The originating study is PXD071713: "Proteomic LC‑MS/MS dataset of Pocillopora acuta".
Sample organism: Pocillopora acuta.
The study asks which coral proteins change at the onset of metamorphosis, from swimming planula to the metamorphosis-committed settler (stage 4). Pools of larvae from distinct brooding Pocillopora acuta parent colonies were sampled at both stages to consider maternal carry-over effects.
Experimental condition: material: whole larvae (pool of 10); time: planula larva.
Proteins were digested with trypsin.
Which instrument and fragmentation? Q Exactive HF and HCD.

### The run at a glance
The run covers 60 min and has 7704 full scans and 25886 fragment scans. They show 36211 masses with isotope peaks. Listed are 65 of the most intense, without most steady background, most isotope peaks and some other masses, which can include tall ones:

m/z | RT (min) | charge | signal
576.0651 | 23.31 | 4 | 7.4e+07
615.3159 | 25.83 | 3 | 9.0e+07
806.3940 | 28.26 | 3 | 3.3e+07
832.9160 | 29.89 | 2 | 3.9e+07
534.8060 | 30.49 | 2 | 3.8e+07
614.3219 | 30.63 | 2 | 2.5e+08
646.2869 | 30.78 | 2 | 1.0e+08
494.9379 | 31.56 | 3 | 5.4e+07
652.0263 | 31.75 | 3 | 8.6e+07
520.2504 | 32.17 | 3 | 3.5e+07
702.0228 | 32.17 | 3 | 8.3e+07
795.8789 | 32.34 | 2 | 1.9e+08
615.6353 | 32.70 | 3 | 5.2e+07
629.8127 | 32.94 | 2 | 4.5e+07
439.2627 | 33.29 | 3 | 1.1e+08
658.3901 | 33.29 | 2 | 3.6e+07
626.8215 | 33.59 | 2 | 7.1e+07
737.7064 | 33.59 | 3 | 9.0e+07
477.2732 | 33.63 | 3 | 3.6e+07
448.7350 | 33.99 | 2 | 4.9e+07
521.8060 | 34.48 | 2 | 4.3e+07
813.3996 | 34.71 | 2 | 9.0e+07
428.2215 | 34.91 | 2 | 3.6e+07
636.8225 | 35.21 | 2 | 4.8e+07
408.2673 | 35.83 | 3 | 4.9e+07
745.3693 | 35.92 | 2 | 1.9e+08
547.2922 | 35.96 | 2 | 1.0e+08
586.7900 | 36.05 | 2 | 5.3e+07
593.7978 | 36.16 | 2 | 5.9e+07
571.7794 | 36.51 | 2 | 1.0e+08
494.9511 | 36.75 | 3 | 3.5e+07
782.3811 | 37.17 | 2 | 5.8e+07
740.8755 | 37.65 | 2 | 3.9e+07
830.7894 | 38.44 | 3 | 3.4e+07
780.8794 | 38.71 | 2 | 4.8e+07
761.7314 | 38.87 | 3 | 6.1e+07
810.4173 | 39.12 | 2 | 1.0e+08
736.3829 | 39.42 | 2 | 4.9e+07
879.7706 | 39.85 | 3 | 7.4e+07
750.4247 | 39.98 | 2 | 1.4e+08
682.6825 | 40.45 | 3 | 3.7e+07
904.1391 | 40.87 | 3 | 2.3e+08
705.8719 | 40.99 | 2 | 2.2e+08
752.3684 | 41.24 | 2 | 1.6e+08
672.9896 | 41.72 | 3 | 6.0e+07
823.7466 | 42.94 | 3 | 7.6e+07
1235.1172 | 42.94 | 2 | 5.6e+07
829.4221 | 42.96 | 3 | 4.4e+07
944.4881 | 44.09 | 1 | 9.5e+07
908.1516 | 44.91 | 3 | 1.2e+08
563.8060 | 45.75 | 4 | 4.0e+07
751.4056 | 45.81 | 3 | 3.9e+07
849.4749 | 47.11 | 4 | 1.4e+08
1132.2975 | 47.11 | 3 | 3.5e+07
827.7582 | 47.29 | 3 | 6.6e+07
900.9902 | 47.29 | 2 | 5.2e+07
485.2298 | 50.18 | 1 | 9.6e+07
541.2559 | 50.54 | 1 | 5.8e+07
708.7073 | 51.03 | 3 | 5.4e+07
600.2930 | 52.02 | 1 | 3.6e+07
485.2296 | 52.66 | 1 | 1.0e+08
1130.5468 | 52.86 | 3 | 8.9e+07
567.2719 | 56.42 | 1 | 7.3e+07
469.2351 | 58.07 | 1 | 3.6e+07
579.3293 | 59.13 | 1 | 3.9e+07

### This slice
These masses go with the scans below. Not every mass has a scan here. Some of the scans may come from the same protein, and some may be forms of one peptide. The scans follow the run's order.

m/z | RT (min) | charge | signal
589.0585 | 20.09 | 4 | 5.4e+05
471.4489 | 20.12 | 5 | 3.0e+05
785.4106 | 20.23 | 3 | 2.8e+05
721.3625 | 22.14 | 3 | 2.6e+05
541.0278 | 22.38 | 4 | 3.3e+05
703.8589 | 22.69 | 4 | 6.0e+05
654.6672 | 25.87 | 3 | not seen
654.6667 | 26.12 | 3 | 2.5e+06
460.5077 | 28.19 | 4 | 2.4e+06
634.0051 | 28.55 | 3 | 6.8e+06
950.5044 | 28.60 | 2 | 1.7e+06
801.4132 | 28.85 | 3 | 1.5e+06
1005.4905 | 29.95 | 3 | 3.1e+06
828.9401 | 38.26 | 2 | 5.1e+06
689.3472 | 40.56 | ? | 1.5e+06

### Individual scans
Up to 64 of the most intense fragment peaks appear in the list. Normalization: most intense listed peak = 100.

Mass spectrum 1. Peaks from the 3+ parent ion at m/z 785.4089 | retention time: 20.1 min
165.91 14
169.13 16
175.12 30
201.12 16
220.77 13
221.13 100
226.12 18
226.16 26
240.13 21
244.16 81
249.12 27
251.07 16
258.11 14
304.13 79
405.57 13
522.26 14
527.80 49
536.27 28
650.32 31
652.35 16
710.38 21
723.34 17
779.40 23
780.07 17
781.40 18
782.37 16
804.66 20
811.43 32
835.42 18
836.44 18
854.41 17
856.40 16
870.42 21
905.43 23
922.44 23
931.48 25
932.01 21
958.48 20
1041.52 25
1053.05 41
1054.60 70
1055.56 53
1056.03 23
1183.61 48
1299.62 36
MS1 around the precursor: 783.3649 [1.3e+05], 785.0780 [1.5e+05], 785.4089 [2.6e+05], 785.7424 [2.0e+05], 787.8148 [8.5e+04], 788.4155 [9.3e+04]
Likeliest peptide: TFDQSKLNHVEPQEKNTLPK at M+1
Estimated confidence: strong
Protein: Thypedin (PMEA_00033909, A0AAU9XYD0, Pocillopora meandrina)
Peak annotations: a2 (221.13), y2 (244.16), y9 (1054.60), y9^2 (527.80), y18^2 (1053.05), b11 (1299.62), b11^2 (650.32), b9^2 (536.27), b2 (249.12), y2-H2O (226.16), parent-NH3^3 (779.40), y12^2 (710.38)

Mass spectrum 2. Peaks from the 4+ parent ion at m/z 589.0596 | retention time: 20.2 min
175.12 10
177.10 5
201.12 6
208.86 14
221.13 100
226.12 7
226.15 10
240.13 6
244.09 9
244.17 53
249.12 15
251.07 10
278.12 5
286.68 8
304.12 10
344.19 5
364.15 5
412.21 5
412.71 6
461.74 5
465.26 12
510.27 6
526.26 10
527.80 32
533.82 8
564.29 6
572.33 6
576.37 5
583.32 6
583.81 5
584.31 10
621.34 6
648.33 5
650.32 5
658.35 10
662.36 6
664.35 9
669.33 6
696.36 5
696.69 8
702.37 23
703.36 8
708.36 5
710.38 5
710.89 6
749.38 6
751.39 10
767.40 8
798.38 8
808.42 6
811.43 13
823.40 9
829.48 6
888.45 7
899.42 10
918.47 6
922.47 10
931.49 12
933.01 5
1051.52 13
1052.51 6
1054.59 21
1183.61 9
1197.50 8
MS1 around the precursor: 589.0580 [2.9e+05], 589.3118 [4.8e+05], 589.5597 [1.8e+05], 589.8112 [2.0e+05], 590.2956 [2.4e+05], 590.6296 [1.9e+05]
Likeliest peptide: TFDQSKLNHVEPQEKNTLPK
Estimated confidence: very strong
Protein: Thypedin (PMEA_00033909, A0AAU9XYD0, Pocillopora meandrina)
Peak annotations: a2 (221.13), y2 (244.17), y9^2 (527.80), y18^3 (702.37), y9 (1054.59), b2 (249.12), y2-H2O (226.15), y19^3 (751.39), int(DQ) (244.09), y13^2 (767.40), int(PQ) (226.12), y16^3 (621.34), y5 (572.33), y7 (829.48), y10-H2O^2 (583.32), y12^2 13C (710.89), b11^2 (650.32), y10-NH3^2 (583.81), y12^2 (710.38), int(QSK) (344.19), b3 (364.15)

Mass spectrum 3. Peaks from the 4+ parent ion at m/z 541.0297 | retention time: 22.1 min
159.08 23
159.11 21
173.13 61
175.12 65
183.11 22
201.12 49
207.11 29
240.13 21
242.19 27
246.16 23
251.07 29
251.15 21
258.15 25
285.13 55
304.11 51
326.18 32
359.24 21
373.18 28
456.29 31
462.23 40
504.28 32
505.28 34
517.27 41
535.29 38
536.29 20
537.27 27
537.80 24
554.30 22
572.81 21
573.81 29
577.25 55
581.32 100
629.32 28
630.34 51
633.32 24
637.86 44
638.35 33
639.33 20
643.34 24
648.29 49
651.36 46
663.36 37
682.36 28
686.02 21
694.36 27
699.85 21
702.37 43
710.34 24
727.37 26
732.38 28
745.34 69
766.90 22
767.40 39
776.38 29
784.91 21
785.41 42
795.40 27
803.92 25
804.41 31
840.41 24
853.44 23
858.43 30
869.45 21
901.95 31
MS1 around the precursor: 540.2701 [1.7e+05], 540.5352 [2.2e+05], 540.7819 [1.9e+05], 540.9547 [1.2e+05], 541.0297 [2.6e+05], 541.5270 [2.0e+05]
Likeliest peptide: SAVTSFDQSQLKHVETQQK
Estimated confidence: very strong
Protein: Thypedin (PMEA_00033909, A0AAU9XYD0, Pocillopora meandrina)
Peak annotations: y11^2 (663.36), y4 (504.28), y15^2 (901.95), y14^2 (858.43), y13-NH3^2 (776.38), y6 (732.38), b3 (258.15), y5 (633.32), b2 (159.08), b3-H2O (240.13), y7 (869.45), y13^2 (784.91)

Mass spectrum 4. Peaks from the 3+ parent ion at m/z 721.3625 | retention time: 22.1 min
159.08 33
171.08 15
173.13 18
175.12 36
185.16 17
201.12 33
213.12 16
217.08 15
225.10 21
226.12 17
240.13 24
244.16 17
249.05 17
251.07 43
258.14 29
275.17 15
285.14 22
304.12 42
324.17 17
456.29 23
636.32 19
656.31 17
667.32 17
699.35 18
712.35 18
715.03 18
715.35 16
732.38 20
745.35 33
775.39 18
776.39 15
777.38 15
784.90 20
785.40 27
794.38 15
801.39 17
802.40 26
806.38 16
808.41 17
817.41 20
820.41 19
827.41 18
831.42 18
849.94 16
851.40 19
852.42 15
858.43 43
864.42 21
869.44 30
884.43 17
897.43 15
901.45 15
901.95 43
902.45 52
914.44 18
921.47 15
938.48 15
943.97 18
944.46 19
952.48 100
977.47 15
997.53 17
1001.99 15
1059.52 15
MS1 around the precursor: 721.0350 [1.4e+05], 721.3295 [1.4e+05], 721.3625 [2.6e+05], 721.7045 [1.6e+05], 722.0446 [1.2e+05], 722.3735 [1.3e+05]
Likeliest peptide: SAVTSFDQSQLKHVETQQK at M+1
Estimated confidence: moderate
Protein: Thypedin (PMEA_00033909, A0AAU9XYD0, Pocillopora meandrina), if the peptide is right
Peak annotations: y16^2 (952.48), y15^2 13C (902.45), y14^2 (858.43), y15^2 (901.95), b2 (159.08), y7 (869.44), b3 (258.14), y13^2 13C (785.40), b3-H2O (240.13), y13^2 (784.90), y6 (732.38), b15-H2O^2 (820.41), b17^2 (943.97), parent-H2O^3 (715.03), y8 (997.53), b13^2 (715.35), y17^2 (1001.99), y13-NH3^2 (776.39), y7-NH3 (852.42), y2 (275.17)

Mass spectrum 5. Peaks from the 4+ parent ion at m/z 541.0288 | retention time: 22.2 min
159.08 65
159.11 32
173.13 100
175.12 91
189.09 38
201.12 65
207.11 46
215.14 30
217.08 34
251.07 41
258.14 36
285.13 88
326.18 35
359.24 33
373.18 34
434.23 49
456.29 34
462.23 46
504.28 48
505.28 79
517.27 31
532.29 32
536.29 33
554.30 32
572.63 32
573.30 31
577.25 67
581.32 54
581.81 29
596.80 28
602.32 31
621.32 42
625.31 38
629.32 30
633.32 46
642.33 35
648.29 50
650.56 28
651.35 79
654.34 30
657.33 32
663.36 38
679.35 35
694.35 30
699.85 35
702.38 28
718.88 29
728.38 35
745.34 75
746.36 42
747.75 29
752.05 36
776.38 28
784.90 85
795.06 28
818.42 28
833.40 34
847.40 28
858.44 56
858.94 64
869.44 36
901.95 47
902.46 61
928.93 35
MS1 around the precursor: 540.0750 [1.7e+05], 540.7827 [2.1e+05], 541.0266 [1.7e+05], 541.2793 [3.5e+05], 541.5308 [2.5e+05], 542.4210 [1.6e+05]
The same precursor as scan 3 and at about the same time. Recurring here: scan 3's b3, y4, y5, y7, y11^2, y13^2, y14^2 and y15^2.
Likeliest peptide: SAVTSFDQSQLKHVETQQK
Estimated confidence: very strong
Protein: Thypedin (PMEA_00033909, A0AAU9XYD0, Pocillopora meandrina)
Peak annotations: y13^2 (784.90), b2 (159.08), y14^2 13C (858.94), y15^2 13C (902.46), y14^2 (858.44), y4 (504.28), y15^2 (901.95), y5 (633.32), y11^2 (663.36), b3 (258.14), y7 (869.44), y14^3 (572.63), y12-NH3^2 (718.88), y13-NH3^2 (776.38)

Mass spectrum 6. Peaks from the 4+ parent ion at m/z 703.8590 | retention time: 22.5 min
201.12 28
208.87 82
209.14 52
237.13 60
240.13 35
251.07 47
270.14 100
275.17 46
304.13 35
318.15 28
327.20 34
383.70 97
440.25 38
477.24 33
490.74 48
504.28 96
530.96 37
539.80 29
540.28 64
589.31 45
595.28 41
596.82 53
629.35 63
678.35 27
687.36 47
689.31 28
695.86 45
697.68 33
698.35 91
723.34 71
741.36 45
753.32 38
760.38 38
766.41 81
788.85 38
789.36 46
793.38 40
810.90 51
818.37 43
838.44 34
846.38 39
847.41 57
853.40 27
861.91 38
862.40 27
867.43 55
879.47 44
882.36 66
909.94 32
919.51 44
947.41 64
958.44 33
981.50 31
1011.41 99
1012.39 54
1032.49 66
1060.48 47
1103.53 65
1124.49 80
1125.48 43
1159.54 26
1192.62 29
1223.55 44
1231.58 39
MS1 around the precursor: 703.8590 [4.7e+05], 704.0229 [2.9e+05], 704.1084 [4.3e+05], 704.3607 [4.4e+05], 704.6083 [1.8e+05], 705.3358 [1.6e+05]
Likeliest peptide: HVETQQKEVLPTKAVIEEEM(+15.99)TNSR
Estimated confidence: very strong
Protein: Thypedin (PMEA_00033909, A0AAU9XYD0, Pocillopora meandrina)
Peak annotations: y8 (1011.41), y9 (1124.49), b6 (723.34), y7 (882.36), b9^2 (540.28), b2 (237.13), y15^2 (867.43), b10^2 (596.82), a2 (209.14), y14^2 (810.90), b8^2 (490.74), y9-CH4SO (1060.48), b18^3 (687.36), b12^2 (695.86), y10 (1223.55), b5 (595.28), y6 (753.32), y5-NH3^2 (304.13), int(PTK) (327.20), y4 (477.24), y17^2 (981.50), b10 (1192.62), y6-CH4SO (689.31)

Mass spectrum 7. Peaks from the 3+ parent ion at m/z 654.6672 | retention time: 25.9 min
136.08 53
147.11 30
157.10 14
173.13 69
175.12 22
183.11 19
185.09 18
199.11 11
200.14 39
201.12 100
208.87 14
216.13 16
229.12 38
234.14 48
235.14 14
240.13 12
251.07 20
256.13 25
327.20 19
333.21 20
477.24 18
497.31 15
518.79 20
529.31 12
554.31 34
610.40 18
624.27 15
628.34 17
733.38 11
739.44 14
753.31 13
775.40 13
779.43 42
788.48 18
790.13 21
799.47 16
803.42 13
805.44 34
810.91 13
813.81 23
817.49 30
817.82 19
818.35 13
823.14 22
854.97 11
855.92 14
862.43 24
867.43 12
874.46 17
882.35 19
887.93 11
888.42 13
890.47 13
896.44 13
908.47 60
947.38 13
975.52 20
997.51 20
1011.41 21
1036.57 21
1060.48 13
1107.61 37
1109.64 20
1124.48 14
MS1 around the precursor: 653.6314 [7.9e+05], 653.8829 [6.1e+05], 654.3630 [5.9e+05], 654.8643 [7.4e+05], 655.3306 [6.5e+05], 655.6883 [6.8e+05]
Against scan 6, the neutral mass is about 850.43 Da lighter. Shared peaks include scan 6's y4, y6, y7, y8, y9, y14^2 and y15^2.
Likeliest peptide: EVLPTKAVIEEEM(+15.99)TNSR
Estimated confidence: very strong
Protein: Thypedin (PMEA_00033909, A0AAU9XYD0, Pocillopora meandrina)
Peak annotations: a2 (201.12), y16-NH3^2 (908.47), b2 (229.12), y1 (175.12), y8 (1011.41), y7 (882.35), int(PTK) (327.20), y4 (477.24), y5 (624.27), int(PTKAV) (497.31), b7 (739.44), y9 (1124.48), y14^2 (810.91), y9-CH4SO (1060.48), y6 (753.31), y15^2 (867.43)

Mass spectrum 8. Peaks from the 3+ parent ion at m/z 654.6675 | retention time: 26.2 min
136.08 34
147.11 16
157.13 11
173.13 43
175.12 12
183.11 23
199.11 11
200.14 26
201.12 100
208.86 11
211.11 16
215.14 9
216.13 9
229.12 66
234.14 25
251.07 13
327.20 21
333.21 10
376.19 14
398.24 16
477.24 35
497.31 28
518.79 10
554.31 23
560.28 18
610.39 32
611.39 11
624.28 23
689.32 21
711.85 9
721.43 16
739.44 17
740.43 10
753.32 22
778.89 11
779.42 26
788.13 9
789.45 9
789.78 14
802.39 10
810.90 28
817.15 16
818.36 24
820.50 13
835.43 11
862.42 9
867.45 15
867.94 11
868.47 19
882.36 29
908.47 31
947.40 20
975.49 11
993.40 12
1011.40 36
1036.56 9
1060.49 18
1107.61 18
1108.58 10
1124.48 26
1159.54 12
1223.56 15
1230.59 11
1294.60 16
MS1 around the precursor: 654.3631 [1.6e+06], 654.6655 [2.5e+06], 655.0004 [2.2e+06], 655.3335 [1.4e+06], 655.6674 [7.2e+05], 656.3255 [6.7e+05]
The same precursor as scan 7 and at about the same time. The peaks in common include scan 7's y4, y5, y6, y7, y8, y9, y14^2 and y15^2.
Likeliest peptide: EVLPTKAVIEEEM(+15.99)TNSR
Estimated confidence: very strong
Protein: Thypedin (PMEA_00033909, A0AAU9XYD0, Pocillopora meandrina)
Peak annotations: a2 (201.12), b2 (229.12), y8 (1011.40), y4 (477.24), int(PTKAVI) (610.39), y16-NH3^2 (908.47), y7 (882.36), y14^2 (810.90), int(PTKAV) (497.31), int(KA) (200.14), y9 (1124.48), y5 (624.28), y6 (753.32), int(PTK) (327.20), y6-CH4SO (689.32), y9-CH4SO (1060.49), y5-CH4SO (560.28), b7 (739.44), b2-H2O (211.11), y11 (1294.60), int(PTKA) (398.24), b7-H2O (721.43), y10 (1223.56), y15^2 (867.45), y3 (376.19), b8-H2O (820.50), y1 (175.12), y8-H2O (993.40), int(PT) (199.11), y14-NH3^2 (802.39), y12^2 (711.85)

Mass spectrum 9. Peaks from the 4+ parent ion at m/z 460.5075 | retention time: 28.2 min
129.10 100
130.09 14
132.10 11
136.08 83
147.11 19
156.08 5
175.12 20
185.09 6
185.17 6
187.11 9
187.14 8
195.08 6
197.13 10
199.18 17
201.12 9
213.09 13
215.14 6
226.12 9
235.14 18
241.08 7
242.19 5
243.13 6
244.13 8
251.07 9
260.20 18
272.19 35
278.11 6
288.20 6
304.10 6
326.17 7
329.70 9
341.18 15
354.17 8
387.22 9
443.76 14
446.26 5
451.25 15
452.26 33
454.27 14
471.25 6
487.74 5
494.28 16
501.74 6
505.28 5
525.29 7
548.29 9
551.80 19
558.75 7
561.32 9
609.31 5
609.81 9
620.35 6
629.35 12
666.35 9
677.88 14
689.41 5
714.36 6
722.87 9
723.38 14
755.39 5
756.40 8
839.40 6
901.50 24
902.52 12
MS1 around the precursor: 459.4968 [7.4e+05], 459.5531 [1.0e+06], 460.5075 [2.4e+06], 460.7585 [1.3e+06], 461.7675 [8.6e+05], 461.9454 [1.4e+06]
Likeliest peptide: EELIPDKLPDKTAELK
Estimated confidence: strong
Protein: Thypedin (PMEA_00033909, A0AAU9XYD0, Pocillopora meandrina)
Peak annotations: y1-H2O (129.10), y12^3 (452.26), y8 (901.50), y1 (147.11), y2 (260.20), int(PDK) (341.18), y8^2 (451.25), y12^2 (677.88), y1-NH3 (130.09), y11^2 (629.35), y5 (561.32), b3-H2O (354.17), int(IPD) (326.17), b2-H2O (241.08), y11-H2O^2 (620.35), y2-H2O (242.19), y6 (689.41)

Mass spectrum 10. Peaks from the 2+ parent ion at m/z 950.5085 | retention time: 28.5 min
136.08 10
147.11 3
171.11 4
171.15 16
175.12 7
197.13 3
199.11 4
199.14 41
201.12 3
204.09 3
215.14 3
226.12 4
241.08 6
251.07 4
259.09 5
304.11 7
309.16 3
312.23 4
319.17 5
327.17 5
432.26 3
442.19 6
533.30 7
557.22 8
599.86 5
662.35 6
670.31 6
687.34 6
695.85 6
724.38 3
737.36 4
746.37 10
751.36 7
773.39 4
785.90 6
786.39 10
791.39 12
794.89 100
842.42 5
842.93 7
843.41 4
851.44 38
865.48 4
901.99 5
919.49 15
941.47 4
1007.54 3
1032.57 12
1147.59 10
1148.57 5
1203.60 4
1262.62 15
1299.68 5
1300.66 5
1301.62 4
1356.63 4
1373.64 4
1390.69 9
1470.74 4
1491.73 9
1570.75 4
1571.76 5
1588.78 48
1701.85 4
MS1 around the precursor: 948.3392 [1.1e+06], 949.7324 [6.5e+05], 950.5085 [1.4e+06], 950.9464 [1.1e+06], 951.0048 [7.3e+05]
Likeliest peptide: VVLPTQDDIKEETIGSR
Estimated confidence: very strong
Protein: Thypedin (PMEA_00033909, A0AAU9XYD0, Pocillopora meandrina)
Peak annotations: y14^2 (794.89), y14 (1588.78), b2 (199.14), y15^2 (851.44), a2 (171.15), y11 (1262.62), y8 (919.49), y7 (791.39), y9 (1032.57), y13^2 (746.37), y14-NH3^2 (786.39), y10 (1147.59), y13 (1491.73), y12 (1390.69), int(PTQDD) (557.22), y1 (175.12), y15-NH3^2 (842.93), y5 (533.30), y14-H2O^2 (785.90), y6 (662.35), y12^2 (695.85), int(EE-H2O) (241.08), int(PTQDDI) (670.31), y12-NH3^2 (687.34), int(PTQD) (442.19), int(EE) (259.09), int(PTQ) (327.17), y3 (319.17), y14-NH3 (1571.76), b3 (312.23), y15 (1701.85), int(PT) (199.11), int(IG) (171.11), y7-H2O (773.39), y12-NH3 (1373.64), y13-H2O^2 (737.36), int(PTQ-H2O) (309.16), int(TI-H2O) (197.13), y4 (432.26), int(TI) (215.14)

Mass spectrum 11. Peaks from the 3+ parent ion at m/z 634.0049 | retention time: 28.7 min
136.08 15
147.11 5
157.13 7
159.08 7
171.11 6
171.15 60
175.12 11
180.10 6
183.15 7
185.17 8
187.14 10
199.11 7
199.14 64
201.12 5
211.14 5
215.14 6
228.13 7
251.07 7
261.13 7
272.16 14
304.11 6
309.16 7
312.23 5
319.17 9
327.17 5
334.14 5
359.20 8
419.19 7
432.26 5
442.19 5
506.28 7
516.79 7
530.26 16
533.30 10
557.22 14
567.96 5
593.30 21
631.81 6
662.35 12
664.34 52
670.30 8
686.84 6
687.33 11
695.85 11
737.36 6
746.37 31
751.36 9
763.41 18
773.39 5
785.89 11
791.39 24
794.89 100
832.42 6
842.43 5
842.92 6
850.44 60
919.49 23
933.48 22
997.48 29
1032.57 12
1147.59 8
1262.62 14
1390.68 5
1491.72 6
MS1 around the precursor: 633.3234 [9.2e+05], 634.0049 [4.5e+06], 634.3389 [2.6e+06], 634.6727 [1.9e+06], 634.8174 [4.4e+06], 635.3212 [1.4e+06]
The same neutral mass as scan 10, at another charge and at about the same time. Shared peaks include that scan's y9, y10, y11, y12, y12^2, y13, y13^2 and y14^2.
Likeliest peptide: VVLPTQDDIKEETIGSR
Estimated confidence: very strong
Protein: Thypedin (PMEA_00033909, A0AAU9XYD0, Pocillopora meandrina)
Peak annotations: y14^2 (794.89), b2 (199.14), a2 (171.15), y13^2 (746.37), y7 (791.39), y8 (919.49), y14^3 (530.26), y11 (1262.62), int(PTQDD) (557.22), y9 (1032.57), y6 (662.35), y12-NH3^2 (687.33), y12^2 (695.85), y1 (175.12), y14-H2O^2 (785.89), int(TI-CO) (187.14), y5 (533.30), y3 (319.17), int(PTQDDI) (670.30), y10 (1147.59), int(PT) (199.11), y9^2 (516.79), int(LP-CO) (183.15), int(PTQ-H2O) (309.16), y15-NH3^2 (842.92), y12-H2O^2 (686.84), y13 (1491.72), int(TI) (215.14), y11^2 (631.81), y13-H2O^2 (737.36), int(IG) (171.11), int(PTQD) (442.19), y15^3 (567.96), y12 (1390.68), int(LP) (211.14), y15-H2O^2 (842.43), b3 (312.23), int(PTQ) (327.17), y4 (432.26)
Probably mixed in: SAIM(+15.99)SVASFSPR, charge 2, m/z 634.82; its peaks: b2 (159.08), b3 (272.16), y3 (359.20), y5 (593.30), y6 (664.34), y7 (763.41), y8 (850.44), y9 (997.48)

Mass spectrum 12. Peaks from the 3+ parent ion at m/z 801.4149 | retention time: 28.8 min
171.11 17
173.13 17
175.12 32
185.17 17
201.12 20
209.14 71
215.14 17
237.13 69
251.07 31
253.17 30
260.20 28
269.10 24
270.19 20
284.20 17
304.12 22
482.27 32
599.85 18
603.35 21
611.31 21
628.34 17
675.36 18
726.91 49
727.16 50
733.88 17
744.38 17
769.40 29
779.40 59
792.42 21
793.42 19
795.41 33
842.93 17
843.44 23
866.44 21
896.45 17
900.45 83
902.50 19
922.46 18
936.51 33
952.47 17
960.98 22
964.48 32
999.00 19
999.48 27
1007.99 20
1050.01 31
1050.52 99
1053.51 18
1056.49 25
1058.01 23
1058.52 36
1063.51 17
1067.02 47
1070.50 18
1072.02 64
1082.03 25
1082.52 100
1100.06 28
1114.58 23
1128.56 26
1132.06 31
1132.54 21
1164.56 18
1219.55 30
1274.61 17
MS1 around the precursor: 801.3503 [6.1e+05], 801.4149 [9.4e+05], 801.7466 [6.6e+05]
Likeliest peptide: LRPDELPDRSAVTSFDQSQLK
Estimated confidence: very strong
Protein: Thypedin (PMEA_00033909, A0AAU9XYD0, Pocillopora meandrina)
Peak annotations: b16^2 (900.45), b19^2 (1072.02), y19^2 (1067.02), y19-NH3^2 (1058.52), parent-H2O^3 (795.41), b17^2 (964.48), b4 (482.27), b3-H2O^2 (175.12), b2-NH3 (253.17), b14^2 (769.40), y2 (260.20), b18-NH3^2 (999.48), b20^2 (1128.56), b15^2 13C (843.44), y19-H2O^2 (1058.01), y17^2 (960.98), b5 (611.31), y5 (603.35), b18^2 (1007.99), b2 (270.19), b18-H2O^2 (999.00), b12^2 (675.36), y9 (1053.51), b19-NH3^2 (1063.51), y13^2 (733.88), y8 (952.47), y16^2 (896.45), b15^2 (842.93)

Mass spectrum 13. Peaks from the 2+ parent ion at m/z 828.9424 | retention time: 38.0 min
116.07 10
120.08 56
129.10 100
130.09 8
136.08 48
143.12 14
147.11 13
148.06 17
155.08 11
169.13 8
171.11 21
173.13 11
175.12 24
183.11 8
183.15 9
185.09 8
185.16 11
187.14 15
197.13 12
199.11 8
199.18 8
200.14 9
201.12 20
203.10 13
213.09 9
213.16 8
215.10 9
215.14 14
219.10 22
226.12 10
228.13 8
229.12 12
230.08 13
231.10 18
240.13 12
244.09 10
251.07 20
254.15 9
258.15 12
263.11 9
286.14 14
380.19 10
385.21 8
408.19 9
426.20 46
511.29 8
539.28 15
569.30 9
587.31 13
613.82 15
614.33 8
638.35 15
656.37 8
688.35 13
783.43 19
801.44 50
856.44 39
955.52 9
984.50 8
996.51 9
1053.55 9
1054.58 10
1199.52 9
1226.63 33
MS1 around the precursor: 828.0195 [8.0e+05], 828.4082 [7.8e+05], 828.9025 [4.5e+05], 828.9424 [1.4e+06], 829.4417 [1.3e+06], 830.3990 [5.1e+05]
Likeliest peptide: TEEKVTLPGVGDIVAE
Estimated confidence: very strong
Protein: Thypedin (PMEA_00033909, A0AAU9XYD0, Pocillopora meandrina)
Peak annotations: b7 (801.44), int(PGVGD) (426.20), y9 (856.44), b12 (1226.63), y2 (219.10), b7-H2O (783.43), b2 (231.10), y1 (148.06), int(PGVGDI) (539.28), b12^2 (613.82), int(GDI) (286.14), b6 (688.35), b5 (587.31), a2 (203.10), b10 (1054.58), b9 (955.52), int(PGV) (254.15), b2-H2O (213.09), b5-H2O (569.30), int(VGDI) (385.21)

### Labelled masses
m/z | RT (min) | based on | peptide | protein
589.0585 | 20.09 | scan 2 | TFDQSKLNHVEPQEKNTLPK | Thypedin (A0AAU9XYD0)
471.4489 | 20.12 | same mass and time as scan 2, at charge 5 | TFDQSKLNHVEPQEKNTLPK | Thypedin (A0AAU9XYD0)
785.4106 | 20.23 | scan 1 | TFDQSKLNHVEPQEKNTLPK at M+1 | Thypedin (A0AAU9XYD0)
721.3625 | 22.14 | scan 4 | SAVTSFDQSQLKHVETQQK at M+1 (uncertain) | Thypedin (A0AAU9XYD0), if the peptide is right
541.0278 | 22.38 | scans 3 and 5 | SAVTSFDQSQLKHVETQQK | Thypedin (A0AAU9XYD0)
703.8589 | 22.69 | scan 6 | HVETQQKEVLPTKAVIEEEM(+15.99)TNSR | Thypedin (A0AAU9XYD0)
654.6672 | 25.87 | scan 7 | EVLPTKAVIEEEM(+15.99)TNSR | Thypedin (A0AAU9XYD0)
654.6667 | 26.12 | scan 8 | EVLPTKAVIEEEM(+15.99)TNSR | Thypedin (A0AAU9XYD0)
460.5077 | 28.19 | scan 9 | EELIPDKLPDKTAELK | Thypedin (A0AAU9XYD0)
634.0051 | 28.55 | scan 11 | VVLPTQDDIKEETIGSR | Thypedin (A0AAU9XYD0)
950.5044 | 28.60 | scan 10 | VVLPTQDDIKEETIGSR | Thypedin (A0AAU9XYD0)
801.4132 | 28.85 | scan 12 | LRPDELPDRSAVTSFDQSQLK | Thypedin (A0AAU9XYD0)
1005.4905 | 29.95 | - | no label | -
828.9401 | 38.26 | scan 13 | TEEKVTLPGVGDIVAE | Thypedin (A0AAU9XYD0)
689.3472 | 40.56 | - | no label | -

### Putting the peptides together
- Scans 1, 2, 3, 5, 6, 7, 8, 9, 10, 11, 12 and 13: 8 peptides of Thypedin (PMEA_00033909, A0AAU9XYD0, Pocillopora meandrina). These scans cover residues 300-316, 332-392, 422-437 and 478-497 of its 505 residues. Scan 4 may belong here too.